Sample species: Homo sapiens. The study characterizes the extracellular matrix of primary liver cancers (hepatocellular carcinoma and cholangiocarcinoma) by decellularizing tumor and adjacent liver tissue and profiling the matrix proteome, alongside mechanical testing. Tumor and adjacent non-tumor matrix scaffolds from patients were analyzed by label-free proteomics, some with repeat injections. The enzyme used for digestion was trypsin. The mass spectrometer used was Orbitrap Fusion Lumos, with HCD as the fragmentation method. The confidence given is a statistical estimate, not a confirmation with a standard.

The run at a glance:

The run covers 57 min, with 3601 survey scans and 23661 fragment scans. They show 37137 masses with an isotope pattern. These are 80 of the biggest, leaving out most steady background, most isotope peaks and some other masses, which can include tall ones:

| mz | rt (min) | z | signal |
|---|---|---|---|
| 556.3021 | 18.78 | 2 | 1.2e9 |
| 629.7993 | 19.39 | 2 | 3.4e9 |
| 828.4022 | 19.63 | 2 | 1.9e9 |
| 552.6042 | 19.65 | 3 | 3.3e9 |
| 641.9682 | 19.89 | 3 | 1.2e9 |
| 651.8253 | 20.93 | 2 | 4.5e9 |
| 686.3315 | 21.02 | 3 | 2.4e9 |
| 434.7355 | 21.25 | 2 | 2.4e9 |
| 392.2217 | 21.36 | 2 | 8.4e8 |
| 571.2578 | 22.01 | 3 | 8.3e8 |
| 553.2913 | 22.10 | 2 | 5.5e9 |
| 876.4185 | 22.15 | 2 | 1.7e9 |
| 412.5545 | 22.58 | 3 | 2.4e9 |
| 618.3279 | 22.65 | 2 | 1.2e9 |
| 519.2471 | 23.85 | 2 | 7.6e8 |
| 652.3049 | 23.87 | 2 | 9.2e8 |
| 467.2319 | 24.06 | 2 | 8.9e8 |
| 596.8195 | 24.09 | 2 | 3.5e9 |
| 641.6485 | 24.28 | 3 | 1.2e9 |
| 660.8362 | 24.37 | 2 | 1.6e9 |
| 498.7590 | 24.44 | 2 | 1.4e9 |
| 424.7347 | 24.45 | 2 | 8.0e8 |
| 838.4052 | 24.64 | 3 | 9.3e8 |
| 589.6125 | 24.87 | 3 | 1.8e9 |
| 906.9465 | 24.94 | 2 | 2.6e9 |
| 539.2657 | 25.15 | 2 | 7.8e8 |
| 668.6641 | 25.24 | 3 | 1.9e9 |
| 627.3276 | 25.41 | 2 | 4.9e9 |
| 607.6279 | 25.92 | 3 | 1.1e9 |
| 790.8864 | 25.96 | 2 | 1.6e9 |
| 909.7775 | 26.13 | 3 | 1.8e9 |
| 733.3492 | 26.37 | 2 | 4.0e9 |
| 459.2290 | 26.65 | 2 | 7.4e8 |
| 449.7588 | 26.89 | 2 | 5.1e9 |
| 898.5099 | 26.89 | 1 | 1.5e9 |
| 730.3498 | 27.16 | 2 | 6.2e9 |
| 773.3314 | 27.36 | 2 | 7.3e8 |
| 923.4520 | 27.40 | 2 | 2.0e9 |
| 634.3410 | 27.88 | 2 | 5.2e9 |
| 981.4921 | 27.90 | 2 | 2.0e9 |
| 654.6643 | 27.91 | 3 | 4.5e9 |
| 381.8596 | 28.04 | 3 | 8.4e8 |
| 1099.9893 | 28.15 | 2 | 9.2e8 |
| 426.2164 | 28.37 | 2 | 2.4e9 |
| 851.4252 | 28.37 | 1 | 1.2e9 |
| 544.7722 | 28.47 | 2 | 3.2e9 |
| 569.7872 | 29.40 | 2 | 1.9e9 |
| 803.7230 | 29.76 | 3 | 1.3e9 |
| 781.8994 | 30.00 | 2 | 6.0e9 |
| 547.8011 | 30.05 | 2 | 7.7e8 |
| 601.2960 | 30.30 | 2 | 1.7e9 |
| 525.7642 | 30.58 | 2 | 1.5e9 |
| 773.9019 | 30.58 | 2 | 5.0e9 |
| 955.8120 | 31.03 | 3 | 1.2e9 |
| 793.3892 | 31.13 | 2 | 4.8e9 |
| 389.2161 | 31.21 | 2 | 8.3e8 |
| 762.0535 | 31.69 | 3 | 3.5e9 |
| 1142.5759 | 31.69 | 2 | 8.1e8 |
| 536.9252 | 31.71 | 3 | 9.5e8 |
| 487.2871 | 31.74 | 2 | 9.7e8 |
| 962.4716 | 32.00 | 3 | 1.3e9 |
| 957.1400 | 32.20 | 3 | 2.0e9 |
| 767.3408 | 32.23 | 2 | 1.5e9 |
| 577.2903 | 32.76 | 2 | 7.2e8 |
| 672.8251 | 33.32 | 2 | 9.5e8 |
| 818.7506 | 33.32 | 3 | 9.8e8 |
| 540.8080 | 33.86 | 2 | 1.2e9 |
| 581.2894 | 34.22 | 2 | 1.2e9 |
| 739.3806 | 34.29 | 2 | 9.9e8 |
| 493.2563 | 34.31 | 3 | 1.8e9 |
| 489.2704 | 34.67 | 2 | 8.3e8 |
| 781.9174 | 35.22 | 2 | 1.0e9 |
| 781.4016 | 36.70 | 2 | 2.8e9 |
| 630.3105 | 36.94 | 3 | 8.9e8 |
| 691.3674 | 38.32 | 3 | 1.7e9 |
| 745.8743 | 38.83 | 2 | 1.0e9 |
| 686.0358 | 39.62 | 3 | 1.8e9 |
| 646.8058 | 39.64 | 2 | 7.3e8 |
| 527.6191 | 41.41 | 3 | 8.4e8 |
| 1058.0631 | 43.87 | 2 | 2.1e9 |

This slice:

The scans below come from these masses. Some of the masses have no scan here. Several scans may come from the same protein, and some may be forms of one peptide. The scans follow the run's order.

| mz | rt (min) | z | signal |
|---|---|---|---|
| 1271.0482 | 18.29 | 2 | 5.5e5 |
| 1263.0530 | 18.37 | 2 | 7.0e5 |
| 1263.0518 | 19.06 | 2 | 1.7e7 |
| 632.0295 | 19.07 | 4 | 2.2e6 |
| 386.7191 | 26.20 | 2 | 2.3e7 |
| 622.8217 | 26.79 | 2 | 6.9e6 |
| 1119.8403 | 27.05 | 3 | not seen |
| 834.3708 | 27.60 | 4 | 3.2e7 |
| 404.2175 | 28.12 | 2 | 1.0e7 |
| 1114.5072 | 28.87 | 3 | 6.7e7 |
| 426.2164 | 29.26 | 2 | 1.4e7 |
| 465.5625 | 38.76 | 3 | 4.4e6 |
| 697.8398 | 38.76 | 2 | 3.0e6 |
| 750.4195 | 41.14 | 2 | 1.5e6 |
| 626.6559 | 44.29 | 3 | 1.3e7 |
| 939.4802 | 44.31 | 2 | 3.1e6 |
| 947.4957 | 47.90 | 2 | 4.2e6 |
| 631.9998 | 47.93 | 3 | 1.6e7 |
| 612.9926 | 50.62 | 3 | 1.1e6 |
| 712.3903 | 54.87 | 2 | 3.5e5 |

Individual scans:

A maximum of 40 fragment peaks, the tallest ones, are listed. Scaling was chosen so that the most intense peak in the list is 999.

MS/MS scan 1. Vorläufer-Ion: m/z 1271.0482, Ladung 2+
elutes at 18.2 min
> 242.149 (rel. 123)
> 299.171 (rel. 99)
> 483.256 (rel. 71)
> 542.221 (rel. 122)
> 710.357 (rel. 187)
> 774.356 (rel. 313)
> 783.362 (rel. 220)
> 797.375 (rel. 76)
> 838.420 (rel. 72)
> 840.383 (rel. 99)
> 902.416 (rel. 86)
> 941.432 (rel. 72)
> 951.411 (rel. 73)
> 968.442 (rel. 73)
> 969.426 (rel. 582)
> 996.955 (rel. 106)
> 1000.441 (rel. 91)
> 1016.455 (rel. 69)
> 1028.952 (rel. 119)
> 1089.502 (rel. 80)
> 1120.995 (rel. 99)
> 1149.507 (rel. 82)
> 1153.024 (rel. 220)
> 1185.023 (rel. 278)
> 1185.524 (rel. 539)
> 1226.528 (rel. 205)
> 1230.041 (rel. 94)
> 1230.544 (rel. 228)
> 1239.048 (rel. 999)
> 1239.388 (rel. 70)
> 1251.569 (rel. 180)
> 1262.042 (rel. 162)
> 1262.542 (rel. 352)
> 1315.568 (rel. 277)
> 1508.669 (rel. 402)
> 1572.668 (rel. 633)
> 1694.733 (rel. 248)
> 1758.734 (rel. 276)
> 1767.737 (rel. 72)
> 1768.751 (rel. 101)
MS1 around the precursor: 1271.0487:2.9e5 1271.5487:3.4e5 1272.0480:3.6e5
Marked peaks:
y7: 774.356
y9: 902.416
y10: 1016.455
y13: 1315.568
y16: 1572.668
y18: 1758.734
y20^2: 1000.441
y21^2: 1028.952
y23^2: 1120.995
y24^2: 1149.507
y25^2: 1185.023
b7: 542.221
b9: 783.362
b10: 840.383
b11: 969.426
b14: 1226.528
b20: 1767.737
y7-CH4SO: 710.357
y9-CH4SO: 838.420
y13-CH4SO: 1251.569
y16-CH4SO: 1508.669
y18-CH4SO: 1694.733
y20-CH4SO^2: 968.442
y21-CH4SO^2: 996.955
y25-CH4SO^2: 1153.024
b11-H2O: 951.411
a11: 941.432
prec-CH4SO^2: 1239.048
prec-H2O^2: 1262.042
prec-NH3^2: 1262.542
internal P(+15.99)K: 242.149
internal GP(+15.99)K: 299.171
internal P(+15.99)AGP(+15.99)K: 483.256
y25^2 iso1: 1185.524
b20 iso1: 1768.751
Peptide matches:
1. GDAGP(+15.99)AGP(+15.99)KGEP(+15.99)GSP(+15.99)GENGAP(+15.99)GQM(+15.99)GPR (25%)
2. GDAGP(+15.99)AGP(+15.99)KGEP(+15.99)GSP(+15.99)GENGAP(+15.99)GQMGP(+15.99)R (10%)
3. other (65%)
The peaks do not settle the modification site.
Source protein: Collagen alpha-1(I) chain (COL1A1, P02452), if the peptide is right

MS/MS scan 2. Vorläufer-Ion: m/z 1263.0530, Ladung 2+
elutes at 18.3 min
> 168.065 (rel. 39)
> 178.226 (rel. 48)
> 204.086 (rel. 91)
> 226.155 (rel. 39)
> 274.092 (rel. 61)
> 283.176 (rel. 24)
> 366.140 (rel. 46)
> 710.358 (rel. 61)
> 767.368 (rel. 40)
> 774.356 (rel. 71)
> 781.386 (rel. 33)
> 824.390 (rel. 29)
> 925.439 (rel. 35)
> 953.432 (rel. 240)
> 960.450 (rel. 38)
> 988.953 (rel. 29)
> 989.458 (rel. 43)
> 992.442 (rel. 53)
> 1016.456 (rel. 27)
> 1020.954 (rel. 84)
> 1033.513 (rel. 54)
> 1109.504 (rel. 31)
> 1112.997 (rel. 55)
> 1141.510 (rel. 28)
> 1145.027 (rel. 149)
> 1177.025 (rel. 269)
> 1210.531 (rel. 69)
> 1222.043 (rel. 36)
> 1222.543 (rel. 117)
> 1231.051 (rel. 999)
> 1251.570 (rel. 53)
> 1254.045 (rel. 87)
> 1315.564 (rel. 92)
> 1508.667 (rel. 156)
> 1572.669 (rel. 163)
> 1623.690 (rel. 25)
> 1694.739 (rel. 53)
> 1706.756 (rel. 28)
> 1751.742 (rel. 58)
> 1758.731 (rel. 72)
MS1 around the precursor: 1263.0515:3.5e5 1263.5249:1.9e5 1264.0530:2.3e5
Marked peaks:
y7: 774.356
y10: 1016.456
y13: 1315.564
y16: 1572.669
y18: 1758.731
y20^2: 992.442
y21^2: 1020.954
y23^2: 1112.997
y24^2: 1141.510
y25^2: 1177.025
b9: 767.368
b10: 824.390
b11: 953.432
b14: 1210.531
b18: 1623.690
b20: 1751.742
y7-CH4SO: 710.358
y13-CH4SO: 1251.570
y16-CH4SO: 1508.667
y18-CH4SO: 1694.739
y20-CH4SO^2: 960.450
y21-CH4SO^2: 988.953
y24-CH4SO^2: 1109.504
y25-CH4SO^2: 1145.027
a11: 925.439
prec-CH4SO^2: 1231.051
prec-H2O^2: 1254.045
internal GPK: 283.176
y21-CH4SO^2 iso1: 989.458
Peptide matches:
1. GDAGP(+15.99)AGPKGEP(+15.99)GSP(+15.99)GENGAP(+15.99)GQM(+15.99)GPR (25%)
2. GDAGP(+15.99)AGPKGEP(+15.99)GSP(+15.99)GENGAP(+15.99)GQMGP(+15.99)R (10%)
3. other (65%)
The peaks do not settle the modification site.
Source protein: Collagen alpha-1(I) chain (COL1A1, P02452), if the peptide is right

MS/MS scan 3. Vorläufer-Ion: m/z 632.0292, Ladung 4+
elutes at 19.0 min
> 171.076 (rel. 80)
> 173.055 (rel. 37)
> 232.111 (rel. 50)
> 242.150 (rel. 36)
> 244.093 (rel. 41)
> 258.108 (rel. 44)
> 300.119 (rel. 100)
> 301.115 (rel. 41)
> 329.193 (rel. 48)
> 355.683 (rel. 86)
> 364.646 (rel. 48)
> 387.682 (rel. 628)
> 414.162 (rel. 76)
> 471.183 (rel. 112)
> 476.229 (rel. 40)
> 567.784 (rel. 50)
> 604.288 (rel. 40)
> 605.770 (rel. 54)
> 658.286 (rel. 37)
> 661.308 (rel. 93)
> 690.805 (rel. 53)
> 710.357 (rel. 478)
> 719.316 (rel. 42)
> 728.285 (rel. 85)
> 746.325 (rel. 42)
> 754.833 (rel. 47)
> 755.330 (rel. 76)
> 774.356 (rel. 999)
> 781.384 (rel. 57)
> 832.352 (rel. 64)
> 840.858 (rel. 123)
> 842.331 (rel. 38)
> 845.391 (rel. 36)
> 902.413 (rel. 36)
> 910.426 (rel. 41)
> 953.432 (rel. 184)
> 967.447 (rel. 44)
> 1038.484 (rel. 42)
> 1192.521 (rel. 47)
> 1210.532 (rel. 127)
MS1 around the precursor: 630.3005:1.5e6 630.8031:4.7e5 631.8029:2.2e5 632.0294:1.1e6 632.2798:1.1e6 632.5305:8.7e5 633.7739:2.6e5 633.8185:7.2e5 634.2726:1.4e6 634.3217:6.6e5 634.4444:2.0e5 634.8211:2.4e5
Marked peaks:
y3: 329.193
y4: 476.229
y5: 604.288
y6: 661.308
y7: 774.356
y7^2: 387.682
y8: 845.391
y9: 902.413
y13^2: 658.286
b2: 173.055
b3: 244.093
b4: 301.115
b5: 414.162
b11: 953.432
b14: 1210.532
b14^2: 605.770
b16^2: 690.805
b17^2: 755.330
b19^2: 840.858
y7-CH4SO: 710.357
y7-CH4SO^2: 355.683
b14-H2O: 1192.521
b17-H2O^2: 746.325
b19-NH3^2: 832.352
internal GP(+15.99): 171.076
internal P(+15.99)GS: 258.108
internal GEP(+15.99): 300.119
internal P(+15.99)GENG: 471.183
Peptide matches:
1. GDAGP(+15.99)AGPKGEP(+15.99)GSP(+15.99)GENGAP(+15.99)GQM(+15.99)GPR (55%)
2. GDAGPAGP(+15.99)KGEP(+15.99)GSP(+15.99)GENGAP(+15.99)GQM(+15.99)GPR (20%)
3. other (25%)
The peaks do not settle the modification site.
Source protein: Collagen alpha-1(I) chain (COL1A1, P02452), if the peptide is right

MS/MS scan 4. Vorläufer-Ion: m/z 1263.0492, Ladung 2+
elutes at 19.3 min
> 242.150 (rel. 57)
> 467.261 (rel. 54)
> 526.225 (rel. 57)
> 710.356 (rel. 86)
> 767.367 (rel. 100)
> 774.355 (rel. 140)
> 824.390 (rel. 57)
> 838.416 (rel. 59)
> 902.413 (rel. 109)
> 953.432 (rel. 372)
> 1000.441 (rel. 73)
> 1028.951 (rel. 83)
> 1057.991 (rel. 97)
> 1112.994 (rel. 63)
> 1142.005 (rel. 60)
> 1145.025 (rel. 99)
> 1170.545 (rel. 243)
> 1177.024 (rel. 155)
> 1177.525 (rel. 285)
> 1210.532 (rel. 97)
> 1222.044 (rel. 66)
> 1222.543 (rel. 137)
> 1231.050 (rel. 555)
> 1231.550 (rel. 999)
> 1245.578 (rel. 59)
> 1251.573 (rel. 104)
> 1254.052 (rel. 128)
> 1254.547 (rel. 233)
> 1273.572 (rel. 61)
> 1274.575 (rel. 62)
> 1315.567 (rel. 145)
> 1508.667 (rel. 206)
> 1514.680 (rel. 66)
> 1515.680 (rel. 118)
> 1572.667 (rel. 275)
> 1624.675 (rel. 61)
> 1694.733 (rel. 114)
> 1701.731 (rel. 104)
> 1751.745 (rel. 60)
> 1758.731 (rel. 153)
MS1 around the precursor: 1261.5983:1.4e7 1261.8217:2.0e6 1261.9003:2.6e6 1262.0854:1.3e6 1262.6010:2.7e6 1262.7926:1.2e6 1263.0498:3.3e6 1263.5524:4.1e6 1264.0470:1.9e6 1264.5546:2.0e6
Marked peaks:
y7: 774.355
y9: 902.413
y13: 1315.567
y16: 1572.667
y18: 1758.731
y20^2: 1000.441
y21^2: 1028.951
y23^2: 1112.994
y25^2: 1177.024
b7: 526.225
b9: 767.367
b10: 824.390
b11: 953.432
b14: 1210.532
b20: 1751.745
y7-CH4SO: 710.356
y9-CH4SO: 838.416
y13-CH4SO: 1251.573
y16-CH4SO: 1508.667
y18-CH4SO: 1694.733
y25-CH4SO^2: 1145.025
prec-CH4SO^2: 1231.050
prec-H2O^2: 1254.052
prec-NH3^2: 1254.547
internal PAGP(+15.99)K: 467.261
y25^2 iso1: 1177.525
prec-CH4SO^2 iso1: 1231.550
Peptide matches:
1. GDAGPAGP(+15.99)KGEP(+15.99)GSP(+15.99)GENGAP(+15.99)GQM(+15.99)GPR (25%)
2. GDAGPAGP(+15.99)KGEP(+15.99)GSP(+15.99)GENGAP(+15.99)GQMGP(+15.99)R (10%)
3. other (65%)
The peaks do not settle the modification site.
Source protein: Collagen alpha-1(I) chain (COL1A1, P02452), if the peptide is right

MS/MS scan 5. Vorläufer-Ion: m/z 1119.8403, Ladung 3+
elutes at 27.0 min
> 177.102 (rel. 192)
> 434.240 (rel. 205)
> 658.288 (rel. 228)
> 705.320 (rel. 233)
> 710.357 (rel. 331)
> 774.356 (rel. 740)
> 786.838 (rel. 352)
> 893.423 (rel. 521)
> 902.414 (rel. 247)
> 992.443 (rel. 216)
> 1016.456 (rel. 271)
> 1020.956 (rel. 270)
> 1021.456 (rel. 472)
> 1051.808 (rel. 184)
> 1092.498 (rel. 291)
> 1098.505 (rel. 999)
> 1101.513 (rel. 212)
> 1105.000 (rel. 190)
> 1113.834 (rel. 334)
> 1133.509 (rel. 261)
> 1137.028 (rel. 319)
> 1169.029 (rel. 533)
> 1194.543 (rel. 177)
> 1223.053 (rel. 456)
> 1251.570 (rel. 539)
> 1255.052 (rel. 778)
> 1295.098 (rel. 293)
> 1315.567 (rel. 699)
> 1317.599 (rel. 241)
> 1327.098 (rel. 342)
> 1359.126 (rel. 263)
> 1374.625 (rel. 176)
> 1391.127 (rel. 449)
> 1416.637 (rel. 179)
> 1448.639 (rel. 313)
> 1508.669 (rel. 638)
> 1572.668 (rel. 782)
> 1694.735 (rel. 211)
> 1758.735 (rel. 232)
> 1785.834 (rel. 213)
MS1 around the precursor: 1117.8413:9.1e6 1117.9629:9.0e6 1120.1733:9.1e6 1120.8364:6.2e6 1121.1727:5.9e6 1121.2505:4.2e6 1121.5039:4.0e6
Marked peaks: no ion series assigned
Peptide matches: no peptide assigned

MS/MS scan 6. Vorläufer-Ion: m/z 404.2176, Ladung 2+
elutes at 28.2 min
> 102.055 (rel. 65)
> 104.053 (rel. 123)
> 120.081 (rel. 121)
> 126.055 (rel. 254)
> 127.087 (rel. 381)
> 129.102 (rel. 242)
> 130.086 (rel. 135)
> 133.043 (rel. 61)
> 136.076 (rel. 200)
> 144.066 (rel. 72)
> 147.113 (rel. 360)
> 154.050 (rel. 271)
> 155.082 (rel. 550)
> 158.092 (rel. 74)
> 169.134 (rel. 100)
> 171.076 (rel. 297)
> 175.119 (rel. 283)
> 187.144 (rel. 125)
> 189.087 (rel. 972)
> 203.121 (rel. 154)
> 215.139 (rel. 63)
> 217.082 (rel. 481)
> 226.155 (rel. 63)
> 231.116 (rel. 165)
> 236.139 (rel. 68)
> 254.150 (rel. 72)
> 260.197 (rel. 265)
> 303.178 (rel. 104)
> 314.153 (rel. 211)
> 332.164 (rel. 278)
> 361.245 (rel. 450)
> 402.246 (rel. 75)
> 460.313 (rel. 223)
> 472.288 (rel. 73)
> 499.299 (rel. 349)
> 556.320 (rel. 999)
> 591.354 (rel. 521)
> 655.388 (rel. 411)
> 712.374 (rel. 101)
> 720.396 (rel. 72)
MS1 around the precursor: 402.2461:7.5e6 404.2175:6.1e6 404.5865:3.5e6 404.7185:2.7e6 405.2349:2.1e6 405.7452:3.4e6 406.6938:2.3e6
Marked peaks:
y1: 147.113
y2: 260.197
y3: 361.245
y4: 460.313
y5: 591.354
y6: 720.396
b2: 217.082
y1-H2O: 129.102
y1-NH3: 130.086
a2: 189.087
internal MVT-H2O: 314.153
internal MVT: 332.164
E immonium: 102.055
M immonium: 104.053
Peptide matches:
1. SEMVTLK (99%)
Source protein: Fc receptor-like protein 5 (FCRL5, Q96RD9) (or a close relative)

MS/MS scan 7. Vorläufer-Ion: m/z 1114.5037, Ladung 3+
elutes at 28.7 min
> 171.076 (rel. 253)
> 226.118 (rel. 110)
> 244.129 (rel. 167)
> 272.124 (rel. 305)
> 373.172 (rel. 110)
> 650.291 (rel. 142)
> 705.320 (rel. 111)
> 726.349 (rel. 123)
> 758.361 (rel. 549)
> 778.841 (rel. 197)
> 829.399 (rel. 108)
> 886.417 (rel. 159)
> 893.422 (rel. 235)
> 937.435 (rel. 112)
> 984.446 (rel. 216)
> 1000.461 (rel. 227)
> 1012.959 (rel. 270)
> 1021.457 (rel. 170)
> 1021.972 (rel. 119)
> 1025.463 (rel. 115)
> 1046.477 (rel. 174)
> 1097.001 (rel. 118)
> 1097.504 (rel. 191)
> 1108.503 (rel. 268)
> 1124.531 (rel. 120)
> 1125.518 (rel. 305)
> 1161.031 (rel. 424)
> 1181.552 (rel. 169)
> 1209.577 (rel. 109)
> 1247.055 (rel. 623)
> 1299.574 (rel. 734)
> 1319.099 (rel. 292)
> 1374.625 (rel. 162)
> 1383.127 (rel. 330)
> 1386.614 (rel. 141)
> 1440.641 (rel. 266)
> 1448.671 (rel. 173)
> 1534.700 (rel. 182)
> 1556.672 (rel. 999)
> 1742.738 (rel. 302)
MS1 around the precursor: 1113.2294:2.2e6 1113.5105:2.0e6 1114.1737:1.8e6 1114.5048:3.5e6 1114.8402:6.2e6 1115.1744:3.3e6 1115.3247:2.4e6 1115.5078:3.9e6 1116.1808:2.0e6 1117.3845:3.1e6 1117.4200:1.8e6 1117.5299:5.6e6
Marked peaks: no ion series assigned
Peptide matches: unidentified

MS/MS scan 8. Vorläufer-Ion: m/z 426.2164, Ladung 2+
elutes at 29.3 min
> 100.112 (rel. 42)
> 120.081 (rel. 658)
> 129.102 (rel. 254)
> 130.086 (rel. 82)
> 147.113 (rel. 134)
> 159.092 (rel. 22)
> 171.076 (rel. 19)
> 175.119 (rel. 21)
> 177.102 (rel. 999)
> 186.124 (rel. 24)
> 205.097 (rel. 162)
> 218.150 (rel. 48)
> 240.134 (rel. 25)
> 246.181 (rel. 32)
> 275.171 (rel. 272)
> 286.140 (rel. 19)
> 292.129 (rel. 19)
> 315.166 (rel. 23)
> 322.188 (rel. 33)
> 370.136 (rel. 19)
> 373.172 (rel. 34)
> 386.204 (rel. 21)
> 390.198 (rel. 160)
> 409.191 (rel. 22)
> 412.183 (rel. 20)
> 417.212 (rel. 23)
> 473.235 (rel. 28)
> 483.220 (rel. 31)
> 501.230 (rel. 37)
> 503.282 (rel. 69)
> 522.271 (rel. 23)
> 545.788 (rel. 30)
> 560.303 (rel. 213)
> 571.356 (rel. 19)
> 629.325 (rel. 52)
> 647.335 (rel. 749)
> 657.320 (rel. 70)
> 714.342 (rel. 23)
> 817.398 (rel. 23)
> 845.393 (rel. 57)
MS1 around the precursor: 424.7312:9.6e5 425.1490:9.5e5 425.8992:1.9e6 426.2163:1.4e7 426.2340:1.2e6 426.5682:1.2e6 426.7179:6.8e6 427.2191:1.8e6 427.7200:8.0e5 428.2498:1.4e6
Marked peaks:
y1: 147.113
y2: 218.150
y3: 275.171
y4: 390.198
y5: 503.282
y6: 560.303
y7: 647.335
b2: 205.097
b3: 292.129
y1-H2O: 129.102
y1-NH3: 130.086
y4-NH3: 373.172
y7-H2O: 629.325
y7-H2O^2: 315.166
a2: 177.102
prec-H2O^2: 417.212
internal GLD: 286.140
F immonium: 120.081
Peptide matches:
1. GFSGLDGAK (99%)
Source protein: Collagen alpha-1(I) chain (COL1A1, P02452)

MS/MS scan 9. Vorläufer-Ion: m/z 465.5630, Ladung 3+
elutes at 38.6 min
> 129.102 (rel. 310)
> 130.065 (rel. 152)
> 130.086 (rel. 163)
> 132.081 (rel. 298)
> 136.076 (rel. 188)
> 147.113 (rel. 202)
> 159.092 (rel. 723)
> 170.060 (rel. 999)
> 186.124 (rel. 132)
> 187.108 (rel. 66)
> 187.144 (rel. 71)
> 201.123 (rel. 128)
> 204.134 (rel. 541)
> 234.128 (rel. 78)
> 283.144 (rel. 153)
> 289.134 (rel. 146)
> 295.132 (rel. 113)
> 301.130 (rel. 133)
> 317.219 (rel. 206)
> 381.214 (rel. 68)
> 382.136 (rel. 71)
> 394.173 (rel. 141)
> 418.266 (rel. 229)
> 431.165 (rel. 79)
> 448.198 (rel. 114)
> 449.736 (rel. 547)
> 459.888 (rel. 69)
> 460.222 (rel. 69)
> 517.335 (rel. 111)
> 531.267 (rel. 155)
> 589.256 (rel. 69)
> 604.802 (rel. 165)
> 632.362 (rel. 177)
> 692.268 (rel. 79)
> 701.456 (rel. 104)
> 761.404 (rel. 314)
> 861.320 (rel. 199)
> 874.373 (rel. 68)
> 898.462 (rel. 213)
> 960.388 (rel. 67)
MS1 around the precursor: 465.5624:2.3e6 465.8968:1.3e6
Marked peaks:
y1: 147.113
y2: 204.134
y3: 317.219
y4: 418.266
y5: 517.335
y6: 632.362
y7: 761.404
y8: 898.462
y8^2: 449.736
y9^2: 531.267
y10^2: 604.802
y1-H2O: 129.102
y1-NH3: 130.086
y2-H2O: 186.124
y2-NH3: 187.108
y4-NH3^2: 201.123
prec-NH3^3: 459.888
internal YH: 301.130
internal HED: 382.136
internal FYH: 448.198
Y immonium: 136.076
W immonium: 159.092
prec-NH3^3 iso1: 460.222
Peptide matches:
1. WFYHEDVTLGK (99%)
Source protein: Fc receptor-like protein 5 (FCRL5, Q96RD9)

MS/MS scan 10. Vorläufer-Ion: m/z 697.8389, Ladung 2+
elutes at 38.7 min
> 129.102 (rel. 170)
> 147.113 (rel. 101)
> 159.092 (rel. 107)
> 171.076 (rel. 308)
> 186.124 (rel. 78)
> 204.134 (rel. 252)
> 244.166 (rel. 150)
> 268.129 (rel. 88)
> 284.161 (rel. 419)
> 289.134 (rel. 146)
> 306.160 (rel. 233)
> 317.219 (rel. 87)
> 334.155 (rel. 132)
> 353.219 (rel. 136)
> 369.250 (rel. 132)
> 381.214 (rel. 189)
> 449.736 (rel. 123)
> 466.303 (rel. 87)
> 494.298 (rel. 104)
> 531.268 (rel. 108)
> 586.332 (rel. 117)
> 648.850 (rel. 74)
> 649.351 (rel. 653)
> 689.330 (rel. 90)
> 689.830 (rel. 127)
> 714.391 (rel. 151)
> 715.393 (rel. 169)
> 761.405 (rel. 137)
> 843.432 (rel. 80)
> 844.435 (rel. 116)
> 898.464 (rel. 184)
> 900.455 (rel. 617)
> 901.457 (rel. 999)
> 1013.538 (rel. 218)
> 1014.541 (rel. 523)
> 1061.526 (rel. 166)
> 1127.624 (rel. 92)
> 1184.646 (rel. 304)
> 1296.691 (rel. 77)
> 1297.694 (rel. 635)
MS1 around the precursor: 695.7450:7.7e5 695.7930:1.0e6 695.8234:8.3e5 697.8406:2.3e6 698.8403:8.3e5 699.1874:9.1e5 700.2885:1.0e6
The same neutral mass as scan 9, at another charge and at about the same time. The peaks in common include that scan's y1, y2, y3, y7, y8, y8^2 and y9^2.
Marked peaks:
y1: 147.113
y2: 204.134
y3: 317.219
y7: 761.405
y8: 898.464
y8^2: 449.736
y9: 1061.526
y9^2: 531.268
b2: 334.155
y1-H2O: 129.102
y2-H2O: 186.124
a2: 306.160
prec-NH3^2: 689.330
W immonium: 159.092
prec-NH3^2 iso1: 689.830
Peptide matches:
1. WFYHEDVTLGK (99%)
Source protein: Fc receptor-like protein 5 (FCRL5, Q96RD9)

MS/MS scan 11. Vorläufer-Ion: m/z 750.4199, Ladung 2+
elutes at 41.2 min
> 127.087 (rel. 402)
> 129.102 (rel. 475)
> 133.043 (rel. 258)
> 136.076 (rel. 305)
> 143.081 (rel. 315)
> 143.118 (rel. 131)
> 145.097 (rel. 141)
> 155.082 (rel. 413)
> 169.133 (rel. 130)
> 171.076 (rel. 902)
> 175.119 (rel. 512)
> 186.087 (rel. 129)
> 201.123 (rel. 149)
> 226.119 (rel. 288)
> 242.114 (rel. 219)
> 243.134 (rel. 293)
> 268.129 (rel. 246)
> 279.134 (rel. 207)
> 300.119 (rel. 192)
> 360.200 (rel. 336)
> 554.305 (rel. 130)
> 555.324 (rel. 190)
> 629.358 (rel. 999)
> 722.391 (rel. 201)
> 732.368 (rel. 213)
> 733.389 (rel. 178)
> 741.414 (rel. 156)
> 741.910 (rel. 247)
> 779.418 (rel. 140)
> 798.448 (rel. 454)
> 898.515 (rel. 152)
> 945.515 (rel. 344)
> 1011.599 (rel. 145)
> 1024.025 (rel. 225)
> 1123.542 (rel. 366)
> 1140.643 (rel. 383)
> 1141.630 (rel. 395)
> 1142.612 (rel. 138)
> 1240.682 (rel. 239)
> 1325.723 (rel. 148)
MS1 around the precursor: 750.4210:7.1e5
Marked peaks:
y1: 175.119
y3: 360.200
y7: 798.448
y8: 945.515
y11^2: 629.358
b2: 243.134
b5: 555.324
b8: 898.515
b9: 1011.599
b10: 1140.643
b12: 1325.723
y11-NH3: 1240.682
prec-H2O^2: 741.414
prec-NH3^2: 741.910
internal GQ: 186.087
Peptide matches:
1. IEVGRFPVLEGQR (99%)
Source protein: Sulfhydryl oxidase 1 (QSOX1, O00391)

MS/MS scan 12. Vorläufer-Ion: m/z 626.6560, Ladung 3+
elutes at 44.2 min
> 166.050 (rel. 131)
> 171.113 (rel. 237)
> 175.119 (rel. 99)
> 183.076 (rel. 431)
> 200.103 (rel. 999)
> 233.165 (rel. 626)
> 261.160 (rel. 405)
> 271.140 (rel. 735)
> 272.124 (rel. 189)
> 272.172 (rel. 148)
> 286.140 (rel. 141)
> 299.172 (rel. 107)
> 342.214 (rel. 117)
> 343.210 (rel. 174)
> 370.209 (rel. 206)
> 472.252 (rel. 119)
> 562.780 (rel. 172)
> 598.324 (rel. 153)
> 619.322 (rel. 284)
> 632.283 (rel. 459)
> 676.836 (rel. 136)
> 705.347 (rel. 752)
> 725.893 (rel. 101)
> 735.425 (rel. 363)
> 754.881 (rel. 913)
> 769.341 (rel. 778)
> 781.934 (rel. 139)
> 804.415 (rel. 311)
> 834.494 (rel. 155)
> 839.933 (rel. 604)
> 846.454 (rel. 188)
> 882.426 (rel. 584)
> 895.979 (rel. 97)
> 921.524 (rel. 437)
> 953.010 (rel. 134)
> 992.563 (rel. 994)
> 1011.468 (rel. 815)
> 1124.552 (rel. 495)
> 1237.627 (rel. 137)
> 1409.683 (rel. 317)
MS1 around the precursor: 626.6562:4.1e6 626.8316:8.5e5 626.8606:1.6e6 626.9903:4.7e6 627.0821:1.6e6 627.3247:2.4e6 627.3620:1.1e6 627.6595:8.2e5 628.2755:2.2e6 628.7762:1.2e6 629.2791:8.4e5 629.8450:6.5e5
Marked peaks:
y1: 175.119
y2: 272.172
y3: 343.210
y4: 472.252
y5: 632.283
y6: 769.341
y7: 882.426
y8: 1011.468
y9: 1124.552
y9^2: 562.780
y10: 1237.627
y10^2: 619.322
y11^2: 676.836
y12: 1409.683
y12^2: 705.347
y13^2: 754.881
y14^2: 804.415
y15^2: 839.933
b2: 200.103
b3: 271.140
b4: 370.209
b2-NH3: 183.076
a4: 342.214
internal AV: 171.113
internal VGD: 272.124
internal GDL: 286.140
internal QAV: 299.172
Peptide matches:
1. AQAVVGDLLELHC(+57.02)EAPR (99%)
Source protein: Fc receptor-like protein 5 (FCRL5, Q96RD9)
Likely also present: FLASVSTVLTSK [z=2] - b2 261.160, y7 735.425, y8 834.494, y9 921.524, y10 992.563

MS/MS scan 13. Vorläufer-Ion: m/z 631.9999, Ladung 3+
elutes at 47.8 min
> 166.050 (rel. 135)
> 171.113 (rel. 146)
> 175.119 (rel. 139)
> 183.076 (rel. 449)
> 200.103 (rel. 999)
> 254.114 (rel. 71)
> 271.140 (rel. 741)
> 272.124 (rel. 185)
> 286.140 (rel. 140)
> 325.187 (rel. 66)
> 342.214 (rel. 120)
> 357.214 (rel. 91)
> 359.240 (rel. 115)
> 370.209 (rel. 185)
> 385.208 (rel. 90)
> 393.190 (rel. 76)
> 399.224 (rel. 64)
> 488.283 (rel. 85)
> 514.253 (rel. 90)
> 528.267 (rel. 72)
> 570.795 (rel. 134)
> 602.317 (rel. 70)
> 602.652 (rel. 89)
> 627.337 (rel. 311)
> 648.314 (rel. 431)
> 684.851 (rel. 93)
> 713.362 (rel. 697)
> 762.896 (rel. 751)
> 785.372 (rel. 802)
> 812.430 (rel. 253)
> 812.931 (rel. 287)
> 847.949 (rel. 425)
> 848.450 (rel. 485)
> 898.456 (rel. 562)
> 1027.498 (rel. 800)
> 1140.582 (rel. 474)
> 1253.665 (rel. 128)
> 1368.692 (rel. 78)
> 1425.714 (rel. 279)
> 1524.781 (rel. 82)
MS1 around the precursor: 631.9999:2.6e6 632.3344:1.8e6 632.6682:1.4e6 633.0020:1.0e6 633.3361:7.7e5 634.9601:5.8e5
Marked peaks:
y1: 175.119
y3: 359.240
y4: 488.283
y5: 648.314
y6: 785.372
y6^2: 393.190
y7: 898.456
y8: 1027.498
y8^2: 514.253
y9: 1140.582
y9^2: 570.795
y10: 1253.665
y10^2: 627.337
y11: 1368.692
y11^2: 684.851
y12: 1425.714
y12^2: 713.362
y13: 1524.781
y13^2: 762.896
y14^2: 812.430
y15^2: 847.949
b2: 200.103
b3: 271.140
b4: 370.209
y3-NH3: 342.214
b2-NH3: 183.076
b3-NH3: 254.114
internal AV: 171.113
internal VGD: 272.124
internal GDL: 286.140
internal VGDL: 385.208
internal GDLL: 399.224
y14^2 iso1: 812.931
y15^2 iso1: 848.450
Peptide matches:
1. AQAVVGDLLELHC(+57.02)EALR (99%)
Source protein: Fc receptor-like protein 5 (FCRL5, Q96RD9)

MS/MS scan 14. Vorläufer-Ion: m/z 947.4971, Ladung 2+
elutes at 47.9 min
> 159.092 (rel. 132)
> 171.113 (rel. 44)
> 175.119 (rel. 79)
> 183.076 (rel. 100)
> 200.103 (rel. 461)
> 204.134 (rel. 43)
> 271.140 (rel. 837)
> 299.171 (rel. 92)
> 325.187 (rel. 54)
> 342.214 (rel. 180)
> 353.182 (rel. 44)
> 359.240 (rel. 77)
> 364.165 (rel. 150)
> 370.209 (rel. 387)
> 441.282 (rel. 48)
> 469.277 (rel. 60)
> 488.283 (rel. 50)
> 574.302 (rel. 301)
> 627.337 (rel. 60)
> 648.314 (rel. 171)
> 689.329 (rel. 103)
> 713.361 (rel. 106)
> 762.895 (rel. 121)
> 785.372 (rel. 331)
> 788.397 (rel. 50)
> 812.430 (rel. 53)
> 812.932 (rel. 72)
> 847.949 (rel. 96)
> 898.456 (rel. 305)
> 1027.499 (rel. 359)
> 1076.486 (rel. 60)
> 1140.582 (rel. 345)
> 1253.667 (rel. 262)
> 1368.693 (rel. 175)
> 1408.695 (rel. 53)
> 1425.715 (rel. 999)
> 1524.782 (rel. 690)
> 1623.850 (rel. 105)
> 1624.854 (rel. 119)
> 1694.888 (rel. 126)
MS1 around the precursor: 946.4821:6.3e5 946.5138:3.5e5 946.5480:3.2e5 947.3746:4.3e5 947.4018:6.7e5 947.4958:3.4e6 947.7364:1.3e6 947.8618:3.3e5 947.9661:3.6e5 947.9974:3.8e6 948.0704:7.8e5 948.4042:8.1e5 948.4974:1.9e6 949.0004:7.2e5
Same neutral mass as scan 13, in a different charge state and at about the same time. The peaks in common include scan 13's y10^2, y11, y12, y12^2, y13, y13^2, y14^2 and y15^2.
Marked peaks:
y1: 175.119
y3: 359.240
y4: 488.283
y5: 648.314
y6: 785.372
y7: 898.456
y8: 1027.499
y9: 1140.582
y10: 1253.667
y10^2: 627.337
y11: 1368.693
y12: 1425.715
y12^2: 713.361
y13: 1524.782
y13^2: 762.895
y14: 1623.850
y14^2: 812.430
y15: 1694.888
y15^2: 847.949
b2: 200.103
b3: 271.140
b4: 370.209
b5: 469.277
y3-NH3: 342.214
y12-NH3: 1408.695
b2-NH3: 183.076
b4-NH3: 353.182
a5: 441.282
internal AV: 171.113
internal QAV: 299.171
y14^2 iso1: 812.932
y14 iso1: 1624.854
Peptide matches:
1. AQAVVGDLLELHC(+57.02)EALR (99%)
Source protein: Fc receptor-like protein 5 (FCRL5, Q96RD9)

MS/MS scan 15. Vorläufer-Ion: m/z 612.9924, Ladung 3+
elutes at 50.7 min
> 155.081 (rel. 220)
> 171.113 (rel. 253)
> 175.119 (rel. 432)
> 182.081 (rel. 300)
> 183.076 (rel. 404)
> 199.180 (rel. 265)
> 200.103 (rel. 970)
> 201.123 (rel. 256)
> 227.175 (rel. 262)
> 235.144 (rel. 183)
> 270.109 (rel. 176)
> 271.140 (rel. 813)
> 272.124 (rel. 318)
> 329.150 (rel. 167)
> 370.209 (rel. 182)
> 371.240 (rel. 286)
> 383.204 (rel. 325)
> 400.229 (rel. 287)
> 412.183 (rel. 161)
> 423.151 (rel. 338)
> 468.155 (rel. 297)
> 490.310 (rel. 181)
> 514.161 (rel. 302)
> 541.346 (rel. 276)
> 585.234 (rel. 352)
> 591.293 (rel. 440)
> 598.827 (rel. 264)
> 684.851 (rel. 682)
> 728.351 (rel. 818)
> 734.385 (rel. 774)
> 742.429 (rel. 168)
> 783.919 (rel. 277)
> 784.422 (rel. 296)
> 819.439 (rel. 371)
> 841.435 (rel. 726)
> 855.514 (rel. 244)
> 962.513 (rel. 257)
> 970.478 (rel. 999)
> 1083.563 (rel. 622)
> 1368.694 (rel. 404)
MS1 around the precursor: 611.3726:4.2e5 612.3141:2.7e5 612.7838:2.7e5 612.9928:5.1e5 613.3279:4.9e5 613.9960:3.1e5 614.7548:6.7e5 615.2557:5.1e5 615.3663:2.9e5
Against scan 13, this peptide measures about 57.02 Da lighter. Shared peaks include that scan's b2, b3, b4 and y1. Moved by the same mass: scan 13's y5 to 591.293, y6 to 728.351, y7 to 841.435, y8 to 970.478, y9 to 1083.563.
Marked peaks:
y1: 175.119
y5: 591.293
y6: 728.351
y7: 841.435
y8: 970.478
y9: 1083.563
y10^2: 598.827
y12: 1368.694
y12^2: 684.851
y13^2: 734.385
y14^2: 783.919
y15^2: 819.439
b2: 200.103
b3: 271.140
b4: 370.209
b2-NH3: 183.076
internal AV: 171.113
internal LL-CO: 199.180
internal LL: 227.175
internal VGD: 272.124
y14^2 iso1: 784.422
Peptide matches:
1. AQAVVGDLLELHCEALR (99%)
Source protein: Fc receptor-like protein 5 (FCRL5, Q96RD9)

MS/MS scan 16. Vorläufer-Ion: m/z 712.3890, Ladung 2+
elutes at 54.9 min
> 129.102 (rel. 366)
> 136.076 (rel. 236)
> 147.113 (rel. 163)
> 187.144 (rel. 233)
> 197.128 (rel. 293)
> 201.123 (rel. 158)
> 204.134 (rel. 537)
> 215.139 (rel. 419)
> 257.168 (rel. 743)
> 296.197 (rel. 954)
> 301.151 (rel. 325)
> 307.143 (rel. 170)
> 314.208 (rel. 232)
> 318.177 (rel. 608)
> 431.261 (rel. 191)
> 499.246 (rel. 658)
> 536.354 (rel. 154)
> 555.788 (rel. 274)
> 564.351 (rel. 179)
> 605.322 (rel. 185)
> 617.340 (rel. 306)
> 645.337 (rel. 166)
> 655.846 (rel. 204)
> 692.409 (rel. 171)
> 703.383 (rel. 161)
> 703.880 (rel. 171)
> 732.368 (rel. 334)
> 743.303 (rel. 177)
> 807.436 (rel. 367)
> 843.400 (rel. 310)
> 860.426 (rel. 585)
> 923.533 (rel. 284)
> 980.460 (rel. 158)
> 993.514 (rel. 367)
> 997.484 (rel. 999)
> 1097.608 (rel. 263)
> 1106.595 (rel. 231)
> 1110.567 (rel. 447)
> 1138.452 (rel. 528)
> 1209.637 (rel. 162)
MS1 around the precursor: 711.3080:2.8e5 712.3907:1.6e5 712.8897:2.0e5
Marked peaks:
y1: 147.113
y2: 204.134
y3: 318.177
y4: 431.261
y5: 617.340
y6: 732.368
y7: 860.426
y8: 997.484
y8^2: 499.246
y9: 1110.567
y9^2: 555.788
y10: 1209.637
y10^2: 605.322
y11^2: 655.846
b2: 215.139
b3: 314.208
b5: 564.351
b6: 692.409
b7: 807.436
b8: 993.514
b9: 1106.595
y1-H2O: 129.102
y3-NH3: 301.151
y7-NH3: 843.400
y8-NH3: 980.460
b2-H2O: 197.128
b3-H2O: 296.197
a2: 187.144
a5: 536.354
prec-H2O^2: 703.383
prec-NH3^2: 703.880
internal TV: 201.123
Peptide matches:
1. LTVLHQDWLNGK (99%)
Source protein: Immunoglobulin gamma-1 heavy chain (P0DOX5) (or a close relative)

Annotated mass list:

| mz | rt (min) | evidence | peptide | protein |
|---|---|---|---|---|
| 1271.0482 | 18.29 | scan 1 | GDAGP(+15.99)AGP(+15.99)KGEP(+15.99)GSP(+15.99)GENGAP(+15.99)GQM(+15.99)GPR (only a guess) | COL1A1, if the peptide is right |
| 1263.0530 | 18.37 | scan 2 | GDAGP(+15.99)AGPKGEP(+15.99)GSP(+15.99)GENGAP(+15.99)GQM(+15.99)GPR (only a guess) | COL1A1, if the peptide is right |
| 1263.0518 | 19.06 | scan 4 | GDAGPAGP(+15.99)KGEP(+15.99)GSP(+15.99)GENGAP(+15.99)GQM(+15.99)GPR (only a guess) | COL1A1, if the peptide is right |
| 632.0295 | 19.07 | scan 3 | GDAGP(+15.99)AGPKGEP(+15.99)GSP(+15.99)GENGAP(+15.99)GQM(+15.99)GPR (uncertain) | COL1A1, if the peptide is right |
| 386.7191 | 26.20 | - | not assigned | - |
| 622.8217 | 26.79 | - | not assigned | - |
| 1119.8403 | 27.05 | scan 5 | not assigned | - |
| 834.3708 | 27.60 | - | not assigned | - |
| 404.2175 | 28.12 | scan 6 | SEMVTLK | FCRL5 (or a close relative) |
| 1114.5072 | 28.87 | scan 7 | not assigned | - |
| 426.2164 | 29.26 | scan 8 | GFSGLDGAK | COL1A1 |
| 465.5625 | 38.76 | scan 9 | WFYHEDVTLGK | FCRL5 |
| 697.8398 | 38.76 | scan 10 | WFYHEDVTLGK | FCRL5 |
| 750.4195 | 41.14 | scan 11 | IEVGRFPVLEGQR | QSOX1 |
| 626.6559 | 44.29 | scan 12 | AQAVVGDLLELHC(+57.02)EAPR | FCRL5 |
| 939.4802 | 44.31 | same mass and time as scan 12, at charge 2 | AQAVVGDLLELHC(+57.02)EAPR | FCRL5 |
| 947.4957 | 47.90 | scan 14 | AQAVVGDLLELHC(+57.02)EALR | FCRL5 |
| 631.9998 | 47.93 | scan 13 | AQAVVGDLLELHC(+57.02)EALR | FCRL5 |
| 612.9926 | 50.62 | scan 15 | AQAVVGDLLELHCEALR | FCRL5 |
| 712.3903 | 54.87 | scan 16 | LTVLHQDWLNGK | Immunoglobulin gamma-1 heavy chain (P0DOX5) (or a close relative) |

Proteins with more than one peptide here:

- Scans 6, 9, 10, 12, 13, 14 and 15: 4 peptides of Fc receptor-like protein 5 (FCRL5, Q96RD9). These scans cover residues 575-591, 668-684, 692-702 and 738-744 of its 977 residues. 1 of the peptides could also come from a close relative.